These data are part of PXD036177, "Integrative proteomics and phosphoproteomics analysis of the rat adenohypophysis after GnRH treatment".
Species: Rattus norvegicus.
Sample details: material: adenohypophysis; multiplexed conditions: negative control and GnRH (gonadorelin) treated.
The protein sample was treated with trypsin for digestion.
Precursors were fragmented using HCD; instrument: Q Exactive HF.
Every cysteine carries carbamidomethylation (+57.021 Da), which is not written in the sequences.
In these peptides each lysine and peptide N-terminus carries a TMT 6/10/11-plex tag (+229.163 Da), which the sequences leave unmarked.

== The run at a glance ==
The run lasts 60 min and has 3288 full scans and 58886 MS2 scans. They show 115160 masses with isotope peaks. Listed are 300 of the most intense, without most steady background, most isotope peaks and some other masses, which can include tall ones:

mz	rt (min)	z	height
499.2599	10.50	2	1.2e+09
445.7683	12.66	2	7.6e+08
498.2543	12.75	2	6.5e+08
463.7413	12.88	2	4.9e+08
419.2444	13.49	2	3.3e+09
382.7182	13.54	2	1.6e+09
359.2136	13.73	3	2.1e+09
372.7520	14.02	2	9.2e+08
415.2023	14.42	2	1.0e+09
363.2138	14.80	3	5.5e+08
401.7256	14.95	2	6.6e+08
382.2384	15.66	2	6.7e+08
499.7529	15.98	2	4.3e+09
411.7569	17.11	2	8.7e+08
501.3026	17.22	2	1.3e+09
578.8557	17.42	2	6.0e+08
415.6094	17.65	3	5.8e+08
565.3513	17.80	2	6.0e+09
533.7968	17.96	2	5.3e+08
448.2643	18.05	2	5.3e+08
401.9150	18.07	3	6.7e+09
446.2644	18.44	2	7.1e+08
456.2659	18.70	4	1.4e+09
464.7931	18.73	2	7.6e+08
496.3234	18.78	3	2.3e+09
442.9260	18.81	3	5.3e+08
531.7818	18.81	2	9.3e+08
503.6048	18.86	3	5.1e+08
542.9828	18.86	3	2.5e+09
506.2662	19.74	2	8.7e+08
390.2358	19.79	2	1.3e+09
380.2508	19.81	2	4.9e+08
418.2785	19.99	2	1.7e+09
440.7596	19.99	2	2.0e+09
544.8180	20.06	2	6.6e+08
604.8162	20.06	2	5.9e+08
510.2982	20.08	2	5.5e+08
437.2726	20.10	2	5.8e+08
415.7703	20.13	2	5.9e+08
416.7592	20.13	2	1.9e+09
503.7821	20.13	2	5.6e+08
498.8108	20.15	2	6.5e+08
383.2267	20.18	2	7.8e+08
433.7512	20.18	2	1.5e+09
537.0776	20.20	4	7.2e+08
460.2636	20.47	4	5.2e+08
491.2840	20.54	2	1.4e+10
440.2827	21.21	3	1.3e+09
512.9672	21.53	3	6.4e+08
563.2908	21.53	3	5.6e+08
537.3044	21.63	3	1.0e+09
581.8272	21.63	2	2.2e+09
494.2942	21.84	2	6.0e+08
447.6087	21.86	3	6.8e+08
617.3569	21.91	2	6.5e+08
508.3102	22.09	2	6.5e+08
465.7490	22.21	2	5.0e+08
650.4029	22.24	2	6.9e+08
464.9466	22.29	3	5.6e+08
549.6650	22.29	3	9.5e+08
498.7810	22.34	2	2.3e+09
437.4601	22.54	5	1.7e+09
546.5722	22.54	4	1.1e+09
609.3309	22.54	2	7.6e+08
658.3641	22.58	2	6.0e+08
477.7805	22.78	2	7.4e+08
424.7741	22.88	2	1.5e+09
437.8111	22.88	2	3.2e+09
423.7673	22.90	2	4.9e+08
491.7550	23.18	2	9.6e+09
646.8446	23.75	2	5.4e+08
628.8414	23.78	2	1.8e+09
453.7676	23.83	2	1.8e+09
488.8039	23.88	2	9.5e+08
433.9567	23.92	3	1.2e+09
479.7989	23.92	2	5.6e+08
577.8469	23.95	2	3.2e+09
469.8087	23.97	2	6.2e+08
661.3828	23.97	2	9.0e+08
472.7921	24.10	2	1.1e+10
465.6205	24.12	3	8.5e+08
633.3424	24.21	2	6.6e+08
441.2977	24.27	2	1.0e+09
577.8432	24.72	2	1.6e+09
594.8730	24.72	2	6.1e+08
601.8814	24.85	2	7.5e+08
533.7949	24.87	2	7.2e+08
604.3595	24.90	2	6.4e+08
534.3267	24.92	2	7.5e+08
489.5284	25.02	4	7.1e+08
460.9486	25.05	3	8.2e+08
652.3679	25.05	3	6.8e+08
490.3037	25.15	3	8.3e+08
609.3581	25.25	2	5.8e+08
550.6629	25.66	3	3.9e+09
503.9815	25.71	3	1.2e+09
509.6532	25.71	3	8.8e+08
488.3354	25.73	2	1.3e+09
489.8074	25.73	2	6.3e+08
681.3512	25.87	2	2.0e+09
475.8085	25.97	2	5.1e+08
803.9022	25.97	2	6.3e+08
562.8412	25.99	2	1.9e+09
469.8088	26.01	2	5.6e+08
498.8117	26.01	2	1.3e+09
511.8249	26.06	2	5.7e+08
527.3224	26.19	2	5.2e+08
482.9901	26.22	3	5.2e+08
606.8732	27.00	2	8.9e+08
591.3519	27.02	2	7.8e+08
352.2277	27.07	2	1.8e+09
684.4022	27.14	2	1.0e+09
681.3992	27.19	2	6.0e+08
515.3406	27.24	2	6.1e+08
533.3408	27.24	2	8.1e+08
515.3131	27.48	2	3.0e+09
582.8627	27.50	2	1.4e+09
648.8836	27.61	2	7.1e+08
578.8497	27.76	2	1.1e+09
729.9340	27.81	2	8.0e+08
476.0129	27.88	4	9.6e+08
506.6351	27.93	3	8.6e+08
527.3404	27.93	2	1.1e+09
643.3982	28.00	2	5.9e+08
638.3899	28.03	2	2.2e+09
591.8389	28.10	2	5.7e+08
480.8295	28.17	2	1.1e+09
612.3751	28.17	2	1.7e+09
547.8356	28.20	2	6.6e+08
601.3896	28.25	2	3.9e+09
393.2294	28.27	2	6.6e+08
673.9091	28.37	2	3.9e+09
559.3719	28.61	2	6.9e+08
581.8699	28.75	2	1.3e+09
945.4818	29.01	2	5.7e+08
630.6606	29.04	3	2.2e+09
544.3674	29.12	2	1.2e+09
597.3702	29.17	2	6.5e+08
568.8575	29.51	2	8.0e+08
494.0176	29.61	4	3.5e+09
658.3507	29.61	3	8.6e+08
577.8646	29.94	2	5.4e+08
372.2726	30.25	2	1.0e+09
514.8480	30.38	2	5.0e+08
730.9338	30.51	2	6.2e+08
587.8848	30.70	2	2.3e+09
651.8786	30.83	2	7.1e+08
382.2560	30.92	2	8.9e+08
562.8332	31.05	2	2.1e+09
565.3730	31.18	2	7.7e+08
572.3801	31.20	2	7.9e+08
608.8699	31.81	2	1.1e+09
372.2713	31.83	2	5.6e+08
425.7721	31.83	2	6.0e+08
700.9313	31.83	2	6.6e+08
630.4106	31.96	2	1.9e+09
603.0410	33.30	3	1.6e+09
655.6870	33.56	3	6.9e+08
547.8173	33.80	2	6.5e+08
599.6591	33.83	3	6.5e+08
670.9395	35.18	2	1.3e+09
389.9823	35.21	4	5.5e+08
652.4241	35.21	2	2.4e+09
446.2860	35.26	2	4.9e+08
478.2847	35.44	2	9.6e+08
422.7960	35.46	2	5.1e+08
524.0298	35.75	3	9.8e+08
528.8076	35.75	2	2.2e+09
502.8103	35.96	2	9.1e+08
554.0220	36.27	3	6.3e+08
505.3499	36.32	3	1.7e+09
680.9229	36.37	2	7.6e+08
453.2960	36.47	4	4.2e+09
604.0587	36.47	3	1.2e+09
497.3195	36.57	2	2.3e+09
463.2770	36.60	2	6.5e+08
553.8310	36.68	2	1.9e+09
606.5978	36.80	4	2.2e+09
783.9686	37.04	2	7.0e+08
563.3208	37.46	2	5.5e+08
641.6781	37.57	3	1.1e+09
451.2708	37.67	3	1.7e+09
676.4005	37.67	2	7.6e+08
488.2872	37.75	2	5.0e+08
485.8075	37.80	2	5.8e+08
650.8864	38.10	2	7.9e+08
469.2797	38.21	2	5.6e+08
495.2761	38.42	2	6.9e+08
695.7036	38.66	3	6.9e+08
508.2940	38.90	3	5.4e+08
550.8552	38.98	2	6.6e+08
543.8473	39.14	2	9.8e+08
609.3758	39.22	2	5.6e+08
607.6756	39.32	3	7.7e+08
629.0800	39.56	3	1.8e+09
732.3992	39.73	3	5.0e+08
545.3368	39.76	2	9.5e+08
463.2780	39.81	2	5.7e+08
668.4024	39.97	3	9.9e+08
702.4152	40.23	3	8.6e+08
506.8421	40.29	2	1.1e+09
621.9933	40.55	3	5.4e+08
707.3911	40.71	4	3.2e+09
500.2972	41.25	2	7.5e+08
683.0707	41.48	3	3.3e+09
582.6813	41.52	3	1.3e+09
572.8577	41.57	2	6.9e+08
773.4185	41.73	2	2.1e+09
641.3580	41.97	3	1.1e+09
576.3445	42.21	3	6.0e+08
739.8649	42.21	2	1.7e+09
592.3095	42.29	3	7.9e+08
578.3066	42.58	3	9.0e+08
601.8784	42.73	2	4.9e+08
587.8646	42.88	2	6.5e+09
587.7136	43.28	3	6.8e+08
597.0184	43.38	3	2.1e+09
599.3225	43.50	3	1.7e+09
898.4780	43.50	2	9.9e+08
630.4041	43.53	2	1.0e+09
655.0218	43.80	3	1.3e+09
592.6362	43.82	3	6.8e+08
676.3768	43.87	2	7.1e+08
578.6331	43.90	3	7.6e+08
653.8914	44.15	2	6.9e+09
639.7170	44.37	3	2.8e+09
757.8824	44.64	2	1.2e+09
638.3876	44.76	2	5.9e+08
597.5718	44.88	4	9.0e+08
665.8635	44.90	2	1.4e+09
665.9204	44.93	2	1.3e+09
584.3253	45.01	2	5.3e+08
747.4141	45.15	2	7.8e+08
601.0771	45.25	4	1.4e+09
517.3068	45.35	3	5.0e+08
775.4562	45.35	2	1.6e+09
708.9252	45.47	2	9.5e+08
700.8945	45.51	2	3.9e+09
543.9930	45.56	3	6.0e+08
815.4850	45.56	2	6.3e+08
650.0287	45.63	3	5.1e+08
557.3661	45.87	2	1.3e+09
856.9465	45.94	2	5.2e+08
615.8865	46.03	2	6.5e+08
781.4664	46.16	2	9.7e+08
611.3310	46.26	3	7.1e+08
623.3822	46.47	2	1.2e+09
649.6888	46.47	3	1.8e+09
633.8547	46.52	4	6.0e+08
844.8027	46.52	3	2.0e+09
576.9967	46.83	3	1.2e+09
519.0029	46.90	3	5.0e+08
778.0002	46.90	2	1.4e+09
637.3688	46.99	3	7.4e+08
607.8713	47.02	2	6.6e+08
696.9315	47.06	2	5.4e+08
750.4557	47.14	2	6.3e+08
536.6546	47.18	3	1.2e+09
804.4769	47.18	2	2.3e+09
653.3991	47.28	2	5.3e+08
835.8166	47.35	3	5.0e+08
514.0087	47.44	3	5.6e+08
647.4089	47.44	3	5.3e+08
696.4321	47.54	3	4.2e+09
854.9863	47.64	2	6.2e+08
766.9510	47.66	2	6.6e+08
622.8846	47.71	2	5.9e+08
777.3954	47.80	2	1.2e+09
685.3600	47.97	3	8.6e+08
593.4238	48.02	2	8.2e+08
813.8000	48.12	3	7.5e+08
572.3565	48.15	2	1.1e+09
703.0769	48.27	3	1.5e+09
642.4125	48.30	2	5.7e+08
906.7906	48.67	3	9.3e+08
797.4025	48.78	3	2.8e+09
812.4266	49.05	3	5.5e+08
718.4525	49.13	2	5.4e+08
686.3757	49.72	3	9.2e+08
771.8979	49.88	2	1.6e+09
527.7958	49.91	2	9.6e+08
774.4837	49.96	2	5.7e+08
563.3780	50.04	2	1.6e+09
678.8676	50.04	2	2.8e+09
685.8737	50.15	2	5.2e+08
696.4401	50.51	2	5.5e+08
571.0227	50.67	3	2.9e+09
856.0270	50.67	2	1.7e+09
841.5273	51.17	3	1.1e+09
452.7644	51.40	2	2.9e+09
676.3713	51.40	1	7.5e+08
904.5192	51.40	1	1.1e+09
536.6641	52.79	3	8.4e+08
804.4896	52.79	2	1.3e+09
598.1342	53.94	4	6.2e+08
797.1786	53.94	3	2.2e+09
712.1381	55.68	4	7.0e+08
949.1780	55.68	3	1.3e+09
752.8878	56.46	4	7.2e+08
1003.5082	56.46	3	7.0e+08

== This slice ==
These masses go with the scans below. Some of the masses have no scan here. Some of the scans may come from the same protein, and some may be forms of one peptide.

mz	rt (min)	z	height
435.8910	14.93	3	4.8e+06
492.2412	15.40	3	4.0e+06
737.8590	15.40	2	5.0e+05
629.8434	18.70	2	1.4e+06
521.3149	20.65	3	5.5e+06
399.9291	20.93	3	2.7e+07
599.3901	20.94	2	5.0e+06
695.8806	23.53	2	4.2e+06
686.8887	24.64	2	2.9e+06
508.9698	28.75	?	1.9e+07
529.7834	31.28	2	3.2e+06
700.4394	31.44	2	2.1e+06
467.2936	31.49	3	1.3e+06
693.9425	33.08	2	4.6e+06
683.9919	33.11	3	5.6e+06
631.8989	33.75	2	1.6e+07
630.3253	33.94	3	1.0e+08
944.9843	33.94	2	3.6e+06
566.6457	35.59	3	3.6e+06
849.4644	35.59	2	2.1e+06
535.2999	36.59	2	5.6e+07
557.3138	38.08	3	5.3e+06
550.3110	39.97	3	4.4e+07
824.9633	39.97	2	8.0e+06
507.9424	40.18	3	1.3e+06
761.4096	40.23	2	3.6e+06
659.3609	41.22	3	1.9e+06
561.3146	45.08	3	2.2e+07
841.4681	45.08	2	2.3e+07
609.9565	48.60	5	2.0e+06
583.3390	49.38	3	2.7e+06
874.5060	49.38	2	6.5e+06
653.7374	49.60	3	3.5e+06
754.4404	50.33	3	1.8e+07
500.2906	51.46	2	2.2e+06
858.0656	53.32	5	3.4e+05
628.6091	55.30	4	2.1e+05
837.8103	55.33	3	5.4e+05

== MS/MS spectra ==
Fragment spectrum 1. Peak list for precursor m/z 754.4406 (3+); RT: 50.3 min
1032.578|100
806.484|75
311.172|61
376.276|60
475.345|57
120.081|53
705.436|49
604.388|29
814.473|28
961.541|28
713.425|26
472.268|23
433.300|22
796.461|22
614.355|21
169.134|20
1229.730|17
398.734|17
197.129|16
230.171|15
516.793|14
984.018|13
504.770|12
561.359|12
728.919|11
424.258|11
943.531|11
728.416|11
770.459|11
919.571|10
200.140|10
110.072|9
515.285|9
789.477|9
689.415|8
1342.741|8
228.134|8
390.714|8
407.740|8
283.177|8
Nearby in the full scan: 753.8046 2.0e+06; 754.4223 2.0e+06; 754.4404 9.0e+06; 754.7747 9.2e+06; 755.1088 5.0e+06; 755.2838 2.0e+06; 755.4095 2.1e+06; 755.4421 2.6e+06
Rank 1: PGMVVTFAPVNITTEVK, high, 99%
Matched peaks: 376.28 y1 +K, 475.35 y2 +V, 604.39 y3 +E, 705.44 y4 +T, 806.48 y5 +T, 919.57 y6 +I, 1229.73 y9 +PVN, 515.29 b3 +PGM, 614.36 b4 +V, 713.43 b5 +V, 814.47 b6 +T, 961.54 b7 +F, 1032.58 b8 +A, 1342.74 b11 +PVN, 796.46 b6-H2O, 943.53 b7-H2O, 169.13 int. PV-CO, 197.13 int. PV, 200.14 int. NI-CO, 228.13 int. NI, 311.17 int. PVN, 424.26 int. PVNI, 120.08 imm. F, 230.17 intact tag

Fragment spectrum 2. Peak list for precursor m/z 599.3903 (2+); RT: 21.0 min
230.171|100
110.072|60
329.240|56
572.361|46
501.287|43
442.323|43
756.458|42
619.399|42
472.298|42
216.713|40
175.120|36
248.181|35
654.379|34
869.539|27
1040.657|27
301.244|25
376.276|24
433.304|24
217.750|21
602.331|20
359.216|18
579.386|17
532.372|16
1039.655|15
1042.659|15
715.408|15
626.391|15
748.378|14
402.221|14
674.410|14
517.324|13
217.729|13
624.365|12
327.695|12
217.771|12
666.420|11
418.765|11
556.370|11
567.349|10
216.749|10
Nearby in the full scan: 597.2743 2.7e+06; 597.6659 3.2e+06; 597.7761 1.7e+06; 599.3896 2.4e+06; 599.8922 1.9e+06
Rank 1: VIHSVGK, high, 99%
Matched peaks: 376.28 y1 +K, 433.30 y2 +G, 532.37 y3 +V, 619.40 y4 +S, 756.46 y5 +H, 869.54 y6 +I, 329.24 b1 +V, 442.32 b2 +I, 579.39 b3 +H, 666.42 b4 +S, 301.24 a1, 110.07 imm. H, 230.17 intact tag

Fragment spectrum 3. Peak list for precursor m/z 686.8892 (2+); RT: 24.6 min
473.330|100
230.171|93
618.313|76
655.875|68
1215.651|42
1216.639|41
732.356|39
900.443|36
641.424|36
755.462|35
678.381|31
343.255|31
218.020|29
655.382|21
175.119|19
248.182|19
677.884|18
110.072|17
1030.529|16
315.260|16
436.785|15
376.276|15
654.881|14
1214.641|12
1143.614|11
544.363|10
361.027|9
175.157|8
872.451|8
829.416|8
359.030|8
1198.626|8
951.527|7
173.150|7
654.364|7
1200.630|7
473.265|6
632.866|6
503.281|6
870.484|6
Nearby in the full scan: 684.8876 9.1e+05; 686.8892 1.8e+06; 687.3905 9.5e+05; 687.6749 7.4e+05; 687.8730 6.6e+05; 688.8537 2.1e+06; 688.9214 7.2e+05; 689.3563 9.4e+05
Rank 1: LCDNPAPK, high, 99%
Matched peaks: 376.28 y1 +K, 473.33 y2 +P, 544.36 y3 +A, 641.42 y4 +P, 755.46 y5 +N, 870.48 y6 +D, 1030.53 y7 +C, 343.26 b1 +L, 503.28 b2 +C, 618.31 b3 +D, 732.36 b4 +N, 829.42 b5 +P, 900.44 b6 +A, 315.26 a1, 872.45 a6, 677.88 p-H2O(2+), 678.38 p-NH3(2+), 230.17 intact tag

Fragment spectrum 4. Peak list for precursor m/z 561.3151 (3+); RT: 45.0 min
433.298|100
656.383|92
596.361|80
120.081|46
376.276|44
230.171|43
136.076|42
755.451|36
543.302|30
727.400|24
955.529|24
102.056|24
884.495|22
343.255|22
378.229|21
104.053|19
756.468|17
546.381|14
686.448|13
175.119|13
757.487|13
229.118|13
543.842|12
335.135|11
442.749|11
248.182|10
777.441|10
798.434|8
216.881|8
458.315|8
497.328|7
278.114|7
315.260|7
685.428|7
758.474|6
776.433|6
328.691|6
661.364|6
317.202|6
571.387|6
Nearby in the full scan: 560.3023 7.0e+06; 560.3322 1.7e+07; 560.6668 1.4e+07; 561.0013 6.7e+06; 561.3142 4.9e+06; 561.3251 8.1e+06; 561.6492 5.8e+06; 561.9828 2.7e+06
Rank 1: SPELVEAMYGK, high, 99%
Matched peaks: 376.28 y1 +K, 433.30 y2 +G, 596.36 y3 +Y, 727.40 y4 +M, 798.43 y5 +A, 317.20 b1 +S, 543.30 b3 +PE, 656.38 b4 +L, 755.45 b5 +V, 884.50 b6 +E, 955.53 b7 +A, 229.12 int. VE, 102.06 imm. E, 104.05 imm. M, 136.08 imm. Y, 230.17 intact tag

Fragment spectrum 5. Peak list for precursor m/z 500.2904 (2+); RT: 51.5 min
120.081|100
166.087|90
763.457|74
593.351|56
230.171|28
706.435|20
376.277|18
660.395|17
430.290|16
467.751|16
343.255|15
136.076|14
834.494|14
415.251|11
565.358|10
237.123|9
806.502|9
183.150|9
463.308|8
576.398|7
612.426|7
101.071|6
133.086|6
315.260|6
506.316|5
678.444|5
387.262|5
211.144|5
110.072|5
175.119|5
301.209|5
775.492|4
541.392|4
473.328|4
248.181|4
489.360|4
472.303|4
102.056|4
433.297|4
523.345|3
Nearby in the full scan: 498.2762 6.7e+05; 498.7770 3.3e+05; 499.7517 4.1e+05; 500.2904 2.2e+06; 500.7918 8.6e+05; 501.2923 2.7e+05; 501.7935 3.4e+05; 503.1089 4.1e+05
Rank 1: LSYLGAF, high, 98%
Matched peaks: 166.09 y1 +F, 237.12 y2 +A, 343.26 b1 +L, 430.29 b2 +S, 593.35 b3 +Y, 706.44 b4 +L, 763.46 b5 +G, 834.49 b6 +A, 315.26 a1, 565.36 a3, 678.44 a4, 806.50 a6, 120.08 imm. F, 136.08 imm. Y, 230.17 intact tag

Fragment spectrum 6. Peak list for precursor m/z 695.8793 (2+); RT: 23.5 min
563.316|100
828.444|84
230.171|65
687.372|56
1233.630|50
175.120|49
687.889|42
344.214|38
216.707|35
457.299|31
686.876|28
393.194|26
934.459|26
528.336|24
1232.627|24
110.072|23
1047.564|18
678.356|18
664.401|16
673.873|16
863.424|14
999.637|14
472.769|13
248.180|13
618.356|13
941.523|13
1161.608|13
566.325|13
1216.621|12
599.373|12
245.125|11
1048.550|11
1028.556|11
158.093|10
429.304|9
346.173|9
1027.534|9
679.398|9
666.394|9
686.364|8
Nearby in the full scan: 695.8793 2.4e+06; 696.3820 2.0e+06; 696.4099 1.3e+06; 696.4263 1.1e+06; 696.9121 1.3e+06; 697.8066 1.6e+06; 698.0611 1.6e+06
Rank 1: NLAANDLSTSR, high, 99%
Matched peaks: 175.12 y1 +R, 563.32 y5, 863.42 y8 +AND, 934.46 y9 +A, 344.21 b1 +N, 457.30 b2 +L, 528.34 b3 +A, 599.37 b4 +A, 828.44 b6 +ND, 941.52 b7 +L, 1028.56 b8 +S, 158.09 y1-NH3, 245.13 y2-NH3, 346.17 y3-NH3, 429.30 a2, 686.88 p-H2O(2+), 687.37 p-NH3(2+), 230.17 intact tag

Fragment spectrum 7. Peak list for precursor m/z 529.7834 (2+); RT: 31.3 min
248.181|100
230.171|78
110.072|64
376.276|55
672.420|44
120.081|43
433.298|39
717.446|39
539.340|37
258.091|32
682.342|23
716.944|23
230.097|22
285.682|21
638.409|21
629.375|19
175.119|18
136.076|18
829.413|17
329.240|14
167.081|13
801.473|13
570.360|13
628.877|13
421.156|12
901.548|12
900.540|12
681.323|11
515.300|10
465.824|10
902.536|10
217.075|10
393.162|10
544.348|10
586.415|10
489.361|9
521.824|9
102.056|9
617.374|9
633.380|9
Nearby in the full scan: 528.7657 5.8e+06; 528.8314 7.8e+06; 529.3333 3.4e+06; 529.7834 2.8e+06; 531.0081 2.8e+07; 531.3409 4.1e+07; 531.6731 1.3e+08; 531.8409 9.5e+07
Rank 1: not identified

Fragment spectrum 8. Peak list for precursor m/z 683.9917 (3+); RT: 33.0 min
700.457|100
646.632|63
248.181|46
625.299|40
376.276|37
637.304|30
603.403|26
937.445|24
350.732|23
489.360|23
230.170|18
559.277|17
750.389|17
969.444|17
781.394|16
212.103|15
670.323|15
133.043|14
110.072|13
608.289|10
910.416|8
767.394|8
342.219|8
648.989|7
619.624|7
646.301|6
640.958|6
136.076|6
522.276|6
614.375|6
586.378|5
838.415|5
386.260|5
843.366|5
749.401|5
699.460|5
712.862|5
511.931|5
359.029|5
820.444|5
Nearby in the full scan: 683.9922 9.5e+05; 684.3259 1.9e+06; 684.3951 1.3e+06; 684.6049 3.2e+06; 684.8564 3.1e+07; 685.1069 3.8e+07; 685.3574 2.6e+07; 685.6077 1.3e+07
Rank 1: EYINAYSHTMSEYGR, fairly high, 90%
Matched peaks: 843.37 y7, 522.28 b2 +EY, 749.40 b4 +IN, 820.44 b5 +A, 646.30 b9-NH3(2+), 110.07 imm. H, 136.08 imm. Y, 230.17 intact tag

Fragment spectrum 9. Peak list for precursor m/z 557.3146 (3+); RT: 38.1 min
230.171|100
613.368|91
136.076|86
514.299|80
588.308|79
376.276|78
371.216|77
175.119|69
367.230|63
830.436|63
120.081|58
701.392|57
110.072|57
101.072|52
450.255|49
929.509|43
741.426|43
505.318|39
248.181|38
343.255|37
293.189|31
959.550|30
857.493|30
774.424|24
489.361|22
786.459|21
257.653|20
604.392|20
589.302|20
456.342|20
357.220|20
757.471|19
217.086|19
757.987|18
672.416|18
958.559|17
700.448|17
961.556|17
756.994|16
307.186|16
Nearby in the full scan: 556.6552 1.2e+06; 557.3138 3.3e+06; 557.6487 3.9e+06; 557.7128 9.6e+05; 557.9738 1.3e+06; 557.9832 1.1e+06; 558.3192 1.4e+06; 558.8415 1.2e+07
Rank 1: HFVQVELGNIER, high, 99%
Matched peaks: 175.12 y1 +R, 588.31 y5, 701.39 y6 +L, 830.44 y7 +E, 929.51 y8 +V, 367.23 b1 +H, 514.30 b2 +F, 257.65 b2(2+), 613.37 b3 +V, 307.19 b3(2+), 741.43 b4 +Q, 371.22 b4(2+), 101.07 imm. Q, 110.07 imm. H, 120.08 imm. F, 230.17 intact tag

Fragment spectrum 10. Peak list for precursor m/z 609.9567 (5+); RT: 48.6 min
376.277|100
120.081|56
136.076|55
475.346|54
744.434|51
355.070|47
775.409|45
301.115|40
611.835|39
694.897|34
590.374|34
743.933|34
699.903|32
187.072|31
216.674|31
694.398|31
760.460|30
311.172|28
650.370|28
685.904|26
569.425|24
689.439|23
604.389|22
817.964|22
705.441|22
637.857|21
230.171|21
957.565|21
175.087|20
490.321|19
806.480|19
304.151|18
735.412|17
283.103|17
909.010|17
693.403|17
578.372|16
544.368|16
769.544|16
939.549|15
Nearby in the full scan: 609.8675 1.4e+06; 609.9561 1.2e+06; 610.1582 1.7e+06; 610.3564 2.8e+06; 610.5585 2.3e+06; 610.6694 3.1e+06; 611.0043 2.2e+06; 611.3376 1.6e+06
Relative to scan 1, this peptide measures about 784.45 Da heavier. Shared peaks include scan 1's y1, y2, y3, y4 and y5.
Rank 1: VETGILRPGM(ox)VVTFAPVNITTEVK, fairly high, 90%
Matched peaks: 376.28 y1 +K, 475.35 y2 +V, 604.39 y3 +E, 705.44 y4 +T, 806.48 y5 +T, 735.41 y18(3+), 650.37 b10(2+), 699.90 b11(2+) +V, 909.01 b15(2+), 311.17 int. PVN, 120.08 imm. F, 230.17 intact tag

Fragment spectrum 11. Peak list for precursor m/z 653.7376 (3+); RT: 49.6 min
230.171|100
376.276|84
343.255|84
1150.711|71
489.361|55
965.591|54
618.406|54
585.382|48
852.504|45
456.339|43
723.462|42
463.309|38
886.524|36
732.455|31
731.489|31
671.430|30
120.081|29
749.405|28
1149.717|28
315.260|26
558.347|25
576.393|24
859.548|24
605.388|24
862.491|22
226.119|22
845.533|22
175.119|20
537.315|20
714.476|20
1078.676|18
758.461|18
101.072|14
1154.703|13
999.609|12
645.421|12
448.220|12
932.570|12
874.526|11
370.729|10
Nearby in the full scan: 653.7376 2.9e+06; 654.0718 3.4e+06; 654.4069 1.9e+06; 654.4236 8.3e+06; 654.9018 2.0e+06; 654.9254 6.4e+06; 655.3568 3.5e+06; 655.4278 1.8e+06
Rank 1: ISQLSQLTQLELK, high, 99%
Matched peaks: 376.28 y1 +K, 489.36 y2 +L, 618.41 y3 +E, 731.49 y4 +L, 859.55 y5 +Q, 343.26 b1 +I, 558.35 b3 +SQ, 671.43 b4 +L, 758.46 b5 +S, 886.52 b6 +Q, 999.61 b7 +L, 315.26 a1, 101.07 imm. Q, 230.17 intact tag
Probable co-eluting peptide: LIEFLSK (2+, m/z 654.42): 456.34 b2, 463.31 y2, 576.39 y3, 585.38 b3, 723.46 y4, 732.46 b4, 845.53 b5, 852.50 y5, 932.57 b6, 965.59 y6

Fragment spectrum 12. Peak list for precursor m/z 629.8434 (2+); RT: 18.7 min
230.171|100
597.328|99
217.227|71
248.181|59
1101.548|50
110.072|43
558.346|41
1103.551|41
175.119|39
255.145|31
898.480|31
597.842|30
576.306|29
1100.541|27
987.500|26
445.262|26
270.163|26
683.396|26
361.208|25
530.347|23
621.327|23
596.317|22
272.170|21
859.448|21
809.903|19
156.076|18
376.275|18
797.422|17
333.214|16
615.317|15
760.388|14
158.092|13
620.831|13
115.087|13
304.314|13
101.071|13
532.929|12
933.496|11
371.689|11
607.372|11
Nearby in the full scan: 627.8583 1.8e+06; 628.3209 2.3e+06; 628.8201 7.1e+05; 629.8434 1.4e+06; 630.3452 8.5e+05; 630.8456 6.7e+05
Rank 1: MTNPSVQPR, high, 99%
Matched peaks: 175.12 y1 +R, 272.17 y2 +P, 683.40 y6, 797.42 y7 +N, 898.48 y8 +T, 361.21 b1 +M, 576.31 b3 +TN, 760.39 b5 +PS, 859.45 b6 +V, 987.50 b7 +Q, 158.09 y1-NH3, 255.15 y2-NH3, 333.21 a1, 620.83 p-H2O(2+), 621.33 p-NH3(2+), 101.07 imm. Q, 230.17 intact tag

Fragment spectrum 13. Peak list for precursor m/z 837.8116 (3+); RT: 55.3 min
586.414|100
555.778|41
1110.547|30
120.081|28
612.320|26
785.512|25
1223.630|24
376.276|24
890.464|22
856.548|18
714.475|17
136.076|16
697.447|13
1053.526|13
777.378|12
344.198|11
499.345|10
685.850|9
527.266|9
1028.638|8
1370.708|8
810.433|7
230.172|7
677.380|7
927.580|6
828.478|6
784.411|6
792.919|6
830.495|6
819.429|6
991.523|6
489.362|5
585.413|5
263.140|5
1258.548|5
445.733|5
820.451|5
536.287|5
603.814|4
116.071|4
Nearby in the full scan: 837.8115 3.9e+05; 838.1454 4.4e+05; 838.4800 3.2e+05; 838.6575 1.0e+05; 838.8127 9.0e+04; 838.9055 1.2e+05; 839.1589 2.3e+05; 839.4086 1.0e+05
Rank 1: MGGSSGALYGLFLTAAAQPLK, high, 99%
Matched peaks: 376.28 y1 +K, 489.36 y2 +L, 586.41 y3 +P, 714.48 y4 +Q, 785.51 y5 +A, 856.55 y6 +A, 927.58 y7 +A, 1028.64 y8 +T, 777.38 b7, 890.46 b8 +L, 1053.53 b9 +Y, 1110.55 b10 +G, 1223.63 b11 +L, 1370.71 b12 +F, 697.45 y4-NH3, 120.08 imm. F, 136.08 imm. Y, 230.17 intact tag

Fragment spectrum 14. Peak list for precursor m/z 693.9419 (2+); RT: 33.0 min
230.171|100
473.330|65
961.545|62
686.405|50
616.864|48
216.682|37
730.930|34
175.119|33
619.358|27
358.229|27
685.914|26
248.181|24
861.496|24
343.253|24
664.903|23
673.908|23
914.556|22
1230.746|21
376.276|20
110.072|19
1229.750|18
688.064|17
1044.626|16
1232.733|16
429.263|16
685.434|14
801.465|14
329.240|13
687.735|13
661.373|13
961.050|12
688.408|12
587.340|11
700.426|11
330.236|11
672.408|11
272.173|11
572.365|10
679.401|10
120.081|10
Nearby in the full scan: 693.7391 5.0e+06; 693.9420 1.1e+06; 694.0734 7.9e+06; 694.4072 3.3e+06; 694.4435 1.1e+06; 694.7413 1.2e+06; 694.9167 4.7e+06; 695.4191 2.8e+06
Rank 1: ITGAQTLPK, high, 99%
Matched peaks: 376.28 y1 +K, 473.33 y2 +P, 1044.63 y8, 343.25 b1 +I, 572.37 b4 +TGA, 700.43 b5 +Q, 801.47 b6 +T, 914.56 b7 +L, 685.43 p-NH3(2+), 230.17 intact tag

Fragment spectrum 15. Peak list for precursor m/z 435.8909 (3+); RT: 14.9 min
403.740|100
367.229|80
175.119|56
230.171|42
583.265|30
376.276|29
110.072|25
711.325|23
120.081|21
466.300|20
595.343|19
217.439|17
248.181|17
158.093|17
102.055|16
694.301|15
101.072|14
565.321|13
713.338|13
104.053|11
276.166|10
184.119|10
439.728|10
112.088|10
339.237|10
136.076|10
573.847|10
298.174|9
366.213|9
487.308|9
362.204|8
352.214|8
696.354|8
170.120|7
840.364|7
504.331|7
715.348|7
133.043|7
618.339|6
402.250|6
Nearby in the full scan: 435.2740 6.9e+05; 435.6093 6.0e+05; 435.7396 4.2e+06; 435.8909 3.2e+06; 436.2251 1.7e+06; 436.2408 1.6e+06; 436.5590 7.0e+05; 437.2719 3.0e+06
Rank 1: HVEQFCTR, high, 99%
Matched peaks: 175.12 y1 +R, 276.17 y2 +T, 583.27 y4 +FC, 711.33 y5 +Q, 840.36 y6 +E, 367.23 b1 +H, 184.12 b1(2+), 466.30 b2 +V, 595.34 b3 +E, 298.17 b3(2+), 362.20 b4(2+) +Q, 158.09 y1-NH3, 694.30 y5-NH3, 339.24 a1, 101.07 imm. Q, 102.06 imm. E, 110.07 imm. H, 112.09 imm. R-NH3, 120.08 imm. F, 133.04 imm. C(cam), 230.17 intact tag

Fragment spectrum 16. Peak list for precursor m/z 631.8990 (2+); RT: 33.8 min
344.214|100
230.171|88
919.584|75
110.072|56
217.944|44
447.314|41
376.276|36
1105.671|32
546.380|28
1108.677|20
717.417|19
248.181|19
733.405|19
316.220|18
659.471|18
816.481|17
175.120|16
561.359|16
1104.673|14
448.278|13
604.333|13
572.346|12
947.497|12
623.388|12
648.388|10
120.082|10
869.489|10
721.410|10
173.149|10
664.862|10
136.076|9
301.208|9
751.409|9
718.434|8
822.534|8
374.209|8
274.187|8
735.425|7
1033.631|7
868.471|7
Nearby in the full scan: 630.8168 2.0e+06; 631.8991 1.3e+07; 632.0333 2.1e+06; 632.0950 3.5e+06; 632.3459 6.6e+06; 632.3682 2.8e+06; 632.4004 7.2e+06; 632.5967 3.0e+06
Rank 1: NPYLVAK, high, 99%
Matched peaks: 376.28 y1 +K, 447.31 y2 +A, 546.38 y3 +V, 659.47 y4 +L, 822.53 y5 +Y, 919.58 y6 +P, 344.21 b1 +N, 604.33 b3 +PY, 717.42 b4 +L, 816.48 b5 +V, 316.22 a1, 623.39 p-NH3(2+), 374.21 int. PYL, 136.08 imm. Y, 230.17 intact tag

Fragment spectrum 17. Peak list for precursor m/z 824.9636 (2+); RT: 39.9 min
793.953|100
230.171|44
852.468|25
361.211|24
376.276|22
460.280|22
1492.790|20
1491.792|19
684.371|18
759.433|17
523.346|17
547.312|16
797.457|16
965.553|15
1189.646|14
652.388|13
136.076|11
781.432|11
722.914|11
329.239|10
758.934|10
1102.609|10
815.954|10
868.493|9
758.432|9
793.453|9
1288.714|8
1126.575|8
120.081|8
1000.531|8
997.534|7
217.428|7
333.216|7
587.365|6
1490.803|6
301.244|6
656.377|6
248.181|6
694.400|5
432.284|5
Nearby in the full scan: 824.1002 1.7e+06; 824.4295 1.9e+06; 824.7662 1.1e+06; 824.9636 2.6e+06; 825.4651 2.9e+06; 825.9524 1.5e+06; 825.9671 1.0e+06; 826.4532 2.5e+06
Rank 1: MVSHLAEEFK, high, 99%
Matched peaks: 376.28 y1 +K, 523.35 y2 +F, 652.39 y3 +E, 781.43 y4 +E, 852.47 y5 +A, 965.55 y6 +L, 1102.61 y7 +H, 1189.65 y8 +S, 1288.71 y9 +V, 361.21 b1 +M, 460.28 b2 +V, 547.31 b3 +S, 684.37 b4 +H, 797.46 b5 +L, 868.49 b6 +A, 997.53 b7 +E, 1126.58 b8 +E, 333.22 a1, 432.28 a2, 656.38 a4, 815.95 p-H2O(2+), 120.08 imm. F, 230.17 intact tag

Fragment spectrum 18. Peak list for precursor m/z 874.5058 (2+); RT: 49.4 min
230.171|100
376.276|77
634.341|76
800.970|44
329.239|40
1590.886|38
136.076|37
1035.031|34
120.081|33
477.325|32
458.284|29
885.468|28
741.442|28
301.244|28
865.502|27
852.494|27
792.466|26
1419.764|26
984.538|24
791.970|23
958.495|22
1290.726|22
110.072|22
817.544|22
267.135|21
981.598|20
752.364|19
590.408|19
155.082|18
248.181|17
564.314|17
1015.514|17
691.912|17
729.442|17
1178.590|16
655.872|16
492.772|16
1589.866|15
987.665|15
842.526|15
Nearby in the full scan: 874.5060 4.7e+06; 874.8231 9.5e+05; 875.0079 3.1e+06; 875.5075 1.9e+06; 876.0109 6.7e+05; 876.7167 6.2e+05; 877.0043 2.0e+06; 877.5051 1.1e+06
Rank 1: VETGILRPGMVVTF, high, 99%
Matched peaks: 267.14 y2 +TF, 1290.73 y12, 1419.76 y13 +E, 329.24 b1 +V, 458.28 b2 +E, 729.44 b5 +TGI, 842.53 b6 +L, 691.91 b11(2+), 741.44 b12(2+) +V, 791.97 b13(2+) +T, 981.60 b7-NH3, 301.24 a1, 865.50 p-H2O(2+), 120.08 imm. F, 230.17 intact tag, 792.47 b13(2+)+i

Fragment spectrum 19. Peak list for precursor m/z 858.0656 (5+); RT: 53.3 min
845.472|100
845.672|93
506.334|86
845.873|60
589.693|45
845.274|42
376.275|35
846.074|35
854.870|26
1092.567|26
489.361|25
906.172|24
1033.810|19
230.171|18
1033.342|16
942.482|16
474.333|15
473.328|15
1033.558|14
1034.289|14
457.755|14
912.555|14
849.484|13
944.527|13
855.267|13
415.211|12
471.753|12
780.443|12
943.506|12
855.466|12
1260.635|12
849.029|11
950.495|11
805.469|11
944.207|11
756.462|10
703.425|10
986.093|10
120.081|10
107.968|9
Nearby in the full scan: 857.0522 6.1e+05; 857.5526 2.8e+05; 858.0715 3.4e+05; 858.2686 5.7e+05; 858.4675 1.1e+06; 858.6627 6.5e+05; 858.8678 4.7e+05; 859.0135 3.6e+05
Rank 1: no confident match

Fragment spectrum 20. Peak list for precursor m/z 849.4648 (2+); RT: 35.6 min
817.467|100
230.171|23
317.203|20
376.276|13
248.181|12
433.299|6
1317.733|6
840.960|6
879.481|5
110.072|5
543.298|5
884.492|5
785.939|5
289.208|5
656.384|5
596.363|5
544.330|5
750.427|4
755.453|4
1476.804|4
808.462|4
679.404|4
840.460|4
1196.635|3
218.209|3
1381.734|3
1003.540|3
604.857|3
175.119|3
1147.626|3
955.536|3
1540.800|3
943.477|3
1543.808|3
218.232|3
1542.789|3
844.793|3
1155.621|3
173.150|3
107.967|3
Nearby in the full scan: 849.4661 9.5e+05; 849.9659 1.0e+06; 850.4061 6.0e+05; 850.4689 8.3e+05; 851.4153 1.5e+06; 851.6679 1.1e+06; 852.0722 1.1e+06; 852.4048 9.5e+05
Relative to scan 4, the neutral mass is about 15.99 Da heavier. The peaks in common include that scan's b3, b4, b5, b6, b7, y1, y2 and y3.
Rank 1: SPELVEAM(ox)YGK, high, 99%
Matched peaks: 376.28 y1 +K, 433.30 y2 +G, 596.36 y3 +Y, 943.48 y6 +EAM(ox), 1155.62 y8 +LV, 1381.73 y10 +PE, 317.20 b1 +S, 543.30 b3 +PE, 656.38 b4 +L, 755.45 b5 +V, 884.49 b6 +E, 955.54 b7 +A, 679.40 y4-CH4SO, 879.48 y6-CH4SO, 1317.73 y10-CH4SO, 289.21 a1, 817.47 p-CH4SO(2+), 840.46 p-H2O(2+), 840.96 p-NH3(2+), 230.17 intact tag

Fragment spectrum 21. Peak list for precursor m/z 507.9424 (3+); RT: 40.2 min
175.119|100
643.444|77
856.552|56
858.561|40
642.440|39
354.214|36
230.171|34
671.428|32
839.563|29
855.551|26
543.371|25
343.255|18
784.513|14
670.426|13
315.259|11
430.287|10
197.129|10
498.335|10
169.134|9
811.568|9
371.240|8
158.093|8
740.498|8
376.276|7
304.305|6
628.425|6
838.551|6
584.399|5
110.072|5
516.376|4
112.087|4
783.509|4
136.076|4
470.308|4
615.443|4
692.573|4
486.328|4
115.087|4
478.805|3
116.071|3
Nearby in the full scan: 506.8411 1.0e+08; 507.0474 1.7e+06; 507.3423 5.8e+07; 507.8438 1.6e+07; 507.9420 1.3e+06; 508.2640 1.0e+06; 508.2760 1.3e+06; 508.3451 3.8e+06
Rank 1: TLALLQTGCCR, low, 60%; or something unlisted, low, 40%
Matched peaks: 175.12 y1 +R, 628.43 b4, 158.09 y1-NH3, 112.09 imm. R-NH3, 230.17 intact tag

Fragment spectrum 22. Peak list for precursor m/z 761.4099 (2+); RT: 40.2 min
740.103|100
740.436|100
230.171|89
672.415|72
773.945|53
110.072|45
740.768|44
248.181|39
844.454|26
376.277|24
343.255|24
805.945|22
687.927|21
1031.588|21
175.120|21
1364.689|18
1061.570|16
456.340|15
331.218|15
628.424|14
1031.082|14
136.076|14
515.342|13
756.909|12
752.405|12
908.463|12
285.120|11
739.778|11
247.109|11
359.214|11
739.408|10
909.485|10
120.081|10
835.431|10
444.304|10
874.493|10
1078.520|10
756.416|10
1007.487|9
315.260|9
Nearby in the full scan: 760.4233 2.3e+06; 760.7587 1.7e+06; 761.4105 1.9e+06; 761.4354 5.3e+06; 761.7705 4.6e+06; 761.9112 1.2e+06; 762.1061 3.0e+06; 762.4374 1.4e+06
Rank 1: TLALLQTGCCR, fairly high, 90%
Matched peaks: 175.12 y1 +R, 1007.49 y8, 1078.52 y9 +A, 331.22 b1 +T, 444.30 b2 +L, 515.34 b3 +A, 628.42 b4 +L, 752.41 p-H2O(2+), 230.17 intact tag

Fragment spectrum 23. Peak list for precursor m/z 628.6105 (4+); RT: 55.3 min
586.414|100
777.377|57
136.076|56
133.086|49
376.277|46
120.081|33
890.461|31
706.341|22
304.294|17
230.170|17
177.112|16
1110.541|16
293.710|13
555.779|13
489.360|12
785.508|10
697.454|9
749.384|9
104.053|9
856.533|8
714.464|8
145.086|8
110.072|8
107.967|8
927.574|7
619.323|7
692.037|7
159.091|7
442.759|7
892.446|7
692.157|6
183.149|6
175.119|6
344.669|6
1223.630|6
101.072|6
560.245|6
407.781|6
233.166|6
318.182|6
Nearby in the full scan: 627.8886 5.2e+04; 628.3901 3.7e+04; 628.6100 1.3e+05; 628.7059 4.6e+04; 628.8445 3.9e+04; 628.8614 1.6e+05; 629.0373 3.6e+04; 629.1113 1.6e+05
The same neutral mass as scan 13, in a different charge state and at about the same time. Shared peaks include scan 13's b11, y1, y2, y3, y4, y5, y6 and y7.
Rank 1: MGGSSGALYGLFLTAAAQPLK, high, 99%
Matched peaks: 376.28 y1 +K, 489.36 y2 +L, 586.41 y3 +P, 293.71 y3(2+), 714.46 y4 +Q, 785.51 y5 +A, 856.53 y6 +A, 927.57 y7 +A, 706.34 b6, 777.38 b7 +A, 890.46 b8 +L, 1110.54 b10 +YG, 1223.63 b11 +L, 697.45 y4-NH3, 749.38 a7, 318.18 int. GLF, 101.07 imm. Q, 104.05 imm. M, 120.08 imm. F, 136.08 imm. Y, 230.17 intact tag

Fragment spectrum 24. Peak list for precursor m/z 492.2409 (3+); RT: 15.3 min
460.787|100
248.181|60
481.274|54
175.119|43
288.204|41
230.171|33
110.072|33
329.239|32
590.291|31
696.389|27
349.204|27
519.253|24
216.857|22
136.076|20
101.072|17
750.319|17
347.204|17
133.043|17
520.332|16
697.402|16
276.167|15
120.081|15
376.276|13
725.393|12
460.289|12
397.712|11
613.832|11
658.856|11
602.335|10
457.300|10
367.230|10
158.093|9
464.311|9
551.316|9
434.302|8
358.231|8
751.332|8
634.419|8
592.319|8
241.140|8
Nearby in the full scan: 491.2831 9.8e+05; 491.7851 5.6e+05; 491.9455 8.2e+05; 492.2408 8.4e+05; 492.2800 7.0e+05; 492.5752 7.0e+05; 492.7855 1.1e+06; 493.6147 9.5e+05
Rank 1: HGGPFCAGDATR, high, 99%
Matched peaks: 175.12 y1 +R, 276.17 y2 +T, 347.20 y3 +A, 519.25 y5 +GD, 590.29 y6 +A, 750.32 y7 +C, 367.23 b1 +H, 481.27 b3 +GG, 241.14 b3(2+), 725.39 b5 +PF, 158.09 y1-NH3, 697.40 a5, 110.07 imm. H, 120.08 imm. F, 133.04 imm. C(cam), 230.17 intact tag

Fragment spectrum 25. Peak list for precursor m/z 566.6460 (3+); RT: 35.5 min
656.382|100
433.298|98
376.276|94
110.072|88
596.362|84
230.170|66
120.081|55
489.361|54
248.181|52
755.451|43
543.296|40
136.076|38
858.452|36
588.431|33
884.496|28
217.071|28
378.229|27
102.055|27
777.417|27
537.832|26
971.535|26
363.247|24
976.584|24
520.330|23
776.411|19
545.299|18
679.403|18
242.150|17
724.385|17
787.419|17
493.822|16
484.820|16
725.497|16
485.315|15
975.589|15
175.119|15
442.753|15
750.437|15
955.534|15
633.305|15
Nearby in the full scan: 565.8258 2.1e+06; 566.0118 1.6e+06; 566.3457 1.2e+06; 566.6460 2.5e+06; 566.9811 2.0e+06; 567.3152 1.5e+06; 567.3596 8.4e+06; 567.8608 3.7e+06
Same neutral mass as scan 20, in a different charge state and at about the same time. Recurring here: that scan's b3, b4, b5, b6, b7, y1, y2 and y3.
Rank 1: SPELVEAM(ox)YGK, high, 99%
Matched peaks: 376.28 y1 +K, 433.30 y2 +G, 596.36 y3 +Y, 543.30 b3 +SPE, 656.38 b4 +L, 755.45 b5 +V, 884.50 b6 +E, 955.53 b7 +A, 679.40 y4-CH4SO, 750.44 y5-CH4SO, 102.06 imm. E, 136.08 imm. Y, 230.17 intact tag

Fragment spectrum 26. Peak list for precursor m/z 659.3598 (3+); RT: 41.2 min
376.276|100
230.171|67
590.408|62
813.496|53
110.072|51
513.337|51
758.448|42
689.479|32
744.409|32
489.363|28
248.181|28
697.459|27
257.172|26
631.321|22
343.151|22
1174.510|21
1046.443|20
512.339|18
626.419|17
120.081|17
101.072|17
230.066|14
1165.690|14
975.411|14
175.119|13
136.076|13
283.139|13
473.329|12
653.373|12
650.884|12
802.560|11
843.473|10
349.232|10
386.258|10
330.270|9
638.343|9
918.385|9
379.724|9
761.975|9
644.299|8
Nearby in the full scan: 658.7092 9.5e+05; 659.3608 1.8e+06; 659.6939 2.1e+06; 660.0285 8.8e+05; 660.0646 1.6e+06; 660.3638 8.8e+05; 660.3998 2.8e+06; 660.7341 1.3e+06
Rank 1: SGDAAIVEM(ox)VPGKPM, low, 50%; or something unlisted, low, 50%
Matched peaks: 758.45 y5, 379.72 y5(2+), 631.32 b5, 744.41 b6 +I, 843.47 b7 +V, 230.17 intact tag

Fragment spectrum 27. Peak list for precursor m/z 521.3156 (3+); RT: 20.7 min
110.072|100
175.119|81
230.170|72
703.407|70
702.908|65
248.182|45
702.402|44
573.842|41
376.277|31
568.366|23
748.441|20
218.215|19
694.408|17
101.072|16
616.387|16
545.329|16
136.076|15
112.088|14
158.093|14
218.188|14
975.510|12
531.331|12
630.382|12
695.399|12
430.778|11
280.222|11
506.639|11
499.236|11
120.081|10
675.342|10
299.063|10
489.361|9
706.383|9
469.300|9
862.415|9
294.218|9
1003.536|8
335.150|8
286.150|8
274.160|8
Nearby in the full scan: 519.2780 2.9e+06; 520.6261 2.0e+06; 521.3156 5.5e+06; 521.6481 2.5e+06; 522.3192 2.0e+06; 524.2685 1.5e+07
Rank 1: KICTQGLQR, high, 99%
Matched peaks: 175.12 y1 +R, 702.40 y6, 862.42 y7 +C, 975.51 y8 +I, 294.22 b1(2+) +K, 430.78 b3(2+) +IC, 545.33 b5(2+) +TQ, 573.84 b6(2+) +G, 630.38 b7(2+) +L, 694.41 b8(2+) +Q, 158.09 y1-NH3, 286.15 y2-NH3, 101.07 imm. Q, 112.09 imm. R-NH3, 230.17 intact tag

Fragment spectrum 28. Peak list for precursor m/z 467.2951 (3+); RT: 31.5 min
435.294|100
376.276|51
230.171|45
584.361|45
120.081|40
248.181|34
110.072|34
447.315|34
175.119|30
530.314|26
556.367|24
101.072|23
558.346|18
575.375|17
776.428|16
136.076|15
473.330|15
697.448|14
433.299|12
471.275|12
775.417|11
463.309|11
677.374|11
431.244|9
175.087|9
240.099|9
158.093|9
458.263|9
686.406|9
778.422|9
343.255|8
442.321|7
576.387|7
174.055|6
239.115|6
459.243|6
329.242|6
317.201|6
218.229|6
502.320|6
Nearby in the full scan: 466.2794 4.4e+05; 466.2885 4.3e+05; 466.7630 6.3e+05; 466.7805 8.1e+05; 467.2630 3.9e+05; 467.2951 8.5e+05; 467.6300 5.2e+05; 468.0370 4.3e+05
Rank 1: SPGLLQQAK, high, 99%
Matched peaks: 376.28 y1 +K, 447.32 y2 +A, 575.38 y3 +Q, 317.20 b1 +S, 471.28 b3 +PG, 584.36 b4 +L, 697.45 b5 +L, 558.35 y3-NH3, 686.41 y4-NH3, 556.37 a4, 101.07 imm. Q, 230.17 intact tag

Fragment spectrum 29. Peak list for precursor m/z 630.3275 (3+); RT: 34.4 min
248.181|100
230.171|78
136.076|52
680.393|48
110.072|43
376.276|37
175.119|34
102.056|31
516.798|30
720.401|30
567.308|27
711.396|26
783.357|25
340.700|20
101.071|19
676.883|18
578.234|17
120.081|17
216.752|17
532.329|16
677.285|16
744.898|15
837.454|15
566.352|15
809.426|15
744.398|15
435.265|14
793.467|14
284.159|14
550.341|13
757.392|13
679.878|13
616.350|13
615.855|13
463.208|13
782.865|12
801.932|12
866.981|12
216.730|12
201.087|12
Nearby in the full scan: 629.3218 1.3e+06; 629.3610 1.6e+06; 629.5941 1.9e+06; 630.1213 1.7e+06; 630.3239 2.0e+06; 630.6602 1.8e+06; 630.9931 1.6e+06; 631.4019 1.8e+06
Rank 1: HAELIANSFVDQCR, fairly high, 90%
Matched peaks: 175.12 y1 +R, 463.21 y3 +QC, 578.23 y4 +D, 567.31 b3 +HAE, 284.16 b3(2+), 680.39 b4 +L, 340.70 b4(2+), 101.07 imm. Q, 102.06 imm. E, 110.07 imm. H, 120.08 imm. F, 230.17 intact tag

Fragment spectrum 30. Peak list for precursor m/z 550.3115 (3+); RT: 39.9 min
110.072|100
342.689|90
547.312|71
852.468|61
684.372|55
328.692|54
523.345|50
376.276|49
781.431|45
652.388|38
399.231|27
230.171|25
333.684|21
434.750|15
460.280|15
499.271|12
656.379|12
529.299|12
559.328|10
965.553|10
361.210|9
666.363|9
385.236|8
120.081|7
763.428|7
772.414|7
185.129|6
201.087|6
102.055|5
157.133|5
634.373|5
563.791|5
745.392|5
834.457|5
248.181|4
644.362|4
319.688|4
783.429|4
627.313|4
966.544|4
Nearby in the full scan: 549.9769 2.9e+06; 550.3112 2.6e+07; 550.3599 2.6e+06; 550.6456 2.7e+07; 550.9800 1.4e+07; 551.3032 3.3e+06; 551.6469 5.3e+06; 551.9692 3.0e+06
Same neutral mass as scan 17, in a different charge state and at about the same time. Recurring here: scan 17's b3, b4, y1, y2, y3, y4, y5 and y6.
Rank 1: MVSHLAEEFK, high, 99%
Matched peaks: 376.28 y1 +K, 523.35 y2 +F, 652.39 y3 +E, 781.43 y4 +E, 852.47 y5 +A, 965.55 y6 +L, 361.21 b1 +M, 460.28 b2 +V, 547.31 b3 +S, 684.37 b4 +H, 342.69 b4(2+), 399.23 b5(2+) +L, 434.75 b6(2+) +A, 499.27 b7(2+) +E, 563.79 b8(2+) +E, 634.37 y3-H2O, 834.46 y5-H2O, 529.30 b3-H2O, 666.36 b4-H2O, 333.68 b4-H2O(2+), 656.38 a4, 157.13 int. LA-CO, 185.13 int. LA, 201.09 int. AE, 102.06 imm. E, 110.07 imm. H, 120.08 imm. F, 230.17 intact tag

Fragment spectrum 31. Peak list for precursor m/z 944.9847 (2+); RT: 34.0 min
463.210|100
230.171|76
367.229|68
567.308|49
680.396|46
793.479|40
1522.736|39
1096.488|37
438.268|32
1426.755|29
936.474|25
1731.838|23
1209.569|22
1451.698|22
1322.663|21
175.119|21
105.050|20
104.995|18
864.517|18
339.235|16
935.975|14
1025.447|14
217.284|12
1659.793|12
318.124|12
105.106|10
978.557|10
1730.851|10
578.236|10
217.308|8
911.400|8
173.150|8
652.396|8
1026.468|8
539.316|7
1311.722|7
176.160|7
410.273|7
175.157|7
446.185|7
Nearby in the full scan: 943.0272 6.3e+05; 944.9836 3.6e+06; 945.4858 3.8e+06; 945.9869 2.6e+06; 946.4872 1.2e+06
Same neutral mass as scan 29, in a different charge state and at about the same time. Recurring here: scan 29's b3, b4, y1, y3 and y4.
Rank 1: HAELIANSFVDQCR, high, 99%
Matched peaks: 175.12 y1 +R, 463.21 y3 +QC, 578.24 y4 +D, 911.40 y7 +SFV, 1025.45 y8 +N, 1096.49 y9 +A, 1209.57 y10 +I, 1322.66 y11 +L, 1451.70 y12 +E, 1522.74 y13 +A, 367.23 b1 +H, 438.27 b2 +A, 567.31 b3 +E, 680.40 b4 +L, 793.48 b5 +I, 864.52 b6 +A, 978.56 b7 +N, 1311.72 b10 +SFV, 1426.76 b11 +D, 318.12 y2-NH3, 446.19 y3-NH3, 339.24 a1, 410.27 a2, 539.32 a3, 652.40 a4, 935.98 p-H2O(2+), 936.47 p-NH3(2+), 230.17 intact tag

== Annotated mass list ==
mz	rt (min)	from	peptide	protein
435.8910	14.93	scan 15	HVEQFCTR	Rnf213
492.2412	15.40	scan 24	HGGPFCAGDATR	Cfp
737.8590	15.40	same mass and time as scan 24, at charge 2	HGGPFCAGDATR	Cfp
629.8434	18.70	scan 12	MTNPSVQPR	Ube4b
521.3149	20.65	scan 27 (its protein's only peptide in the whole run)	KICTQGLQR	Nr4a3 (rests on one peptide)
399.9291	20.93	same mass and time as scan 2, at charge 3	VIHSVGK	Atxn10
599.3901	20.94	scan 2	VIHSVGK	Atxn10
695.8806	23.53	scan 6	NLAANDLSTSR	Nsun4
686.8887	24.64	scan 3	LCDNPAPK	Cfp
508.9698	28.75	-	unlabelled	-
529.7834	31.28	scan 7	unlabelled	-
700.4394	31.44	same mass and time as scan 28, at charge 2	SPGLLQQAK	Rnf213
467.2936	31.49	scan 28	SPGLLQQAK	Rnf213
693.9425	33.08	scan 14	ITGAQTLPK	Lrrc8d
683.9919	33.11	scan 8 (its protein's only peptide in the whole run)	EYINAYSHTMSEYGR	Stx18 (rests on one peptide)
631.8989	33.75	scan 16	NPYLVAK	Ube4b
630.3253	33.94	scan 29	HAELIANSFVDQCR	Atxn10
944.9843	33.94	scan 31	HAELIANSFVDQCR	Atxn10
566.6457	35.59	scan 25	SPELVEAM(ox)YGK	Atxn10
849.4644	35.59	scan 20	SPELVEAM(ox)YGK	Atxn10
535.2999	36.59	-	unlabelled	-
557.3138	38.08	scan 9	HFVQVELGNIER	Rnf213
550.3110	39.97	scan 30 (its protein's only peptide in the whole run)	MVSHLAEEFK	Hspa2 (rests on one peptide)
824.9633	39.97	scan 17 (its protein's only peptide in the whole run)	MVSHLAEEFK	Hspa2 (rests on one peptide)
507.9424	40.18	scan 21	TLALLQTGCCR (uncertain)	Nsun4, if the peptide is right
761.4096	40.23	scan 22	TLALLQTGCCR	Nsun4
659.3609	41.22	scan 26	SGDAAIVEM(ox)VPGKPM (only a guess)	Eef1a2, if the peptide is right
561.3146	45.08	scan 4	SPELVEAMYGK	Atxn10
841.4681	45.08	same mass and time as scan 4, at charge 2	SPELVEAMYGK	Atxn10
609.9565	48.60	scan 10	VETGILRPGM(ox)VVTFAPVNITTEVK	Eef1a2
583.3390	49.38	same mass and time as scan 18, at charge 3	VETGILRPGMVVTF	Eef1a2
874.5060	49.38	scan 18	VETGILRPGMVVTF	Eef1a2
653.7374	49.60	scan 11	ISQLSQLTQLELK	Lrrc8d
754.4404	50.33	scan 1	PGMVVTFAPVNITTEVK	Eef1a2
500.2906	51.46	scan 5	LSYLGAF	Ube4b
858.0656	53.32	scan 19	unlabelled	-
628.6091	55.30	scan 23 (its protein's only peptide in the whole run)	MGGSSGALYGLFLTAAAQPLK	Tkfc (rests on one peptide)
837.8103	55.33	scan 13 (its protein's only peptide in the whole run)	MGGSSGALYGLFLTAAAQPLK	Tkfc (rests on one peptide)

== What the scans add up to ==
- Scans 1, 10 and 18: 3 peptides of Elongation factor 1-alpha 2 (Eef1a2, P62632). These scans cover residues 267-290 of its 463 residues. Scan 26 may belong here too.
- Scans 2, 4, 20, 25, 29 and 31: 3 peptides of Ataxin-10 (Atxn10, Q9ER24). These scans cover residues 227-237, 271-284 and 339-345 of its 475 residues.
- Scans 3 and 24: 2 peptides of Complement factor properdin (Cfp, A0ABZ3NNK5). These scans cover residues 186-193 and 315-326 of its 493 residues.
- Scans 5, 12 and 16: 3 peptides of Ubiquitin conjugation factor E4 (Ube4b, A0A8I6GAW9). These scans cover residues 674-680, 1013-1019 and 1026-1034 of its 1388 residues.
- Scans 6 and 22: 2 peptides of 5-cytosine rRNA methyltransferase NSUN4 (Nsun4, D4A099). These scans cover residues 264-285 of its 460 residues. Scan 21 may belong here too.
- Scans 9, 15 and 28: 3 peptides of Ring finger protein 213 (Rnf213, A0A8I6AKP6). These scans cover residues 484-492, 1154-1165 and 4221-4228 of its 5158 residues.
- Scans 11 and 14: 2 peptides of Volume-regulated anion channel subunit LRRC8D (Lrrc8d, Q5U308). These scans cover residues 228-236 and 794-806 of its 858 residues.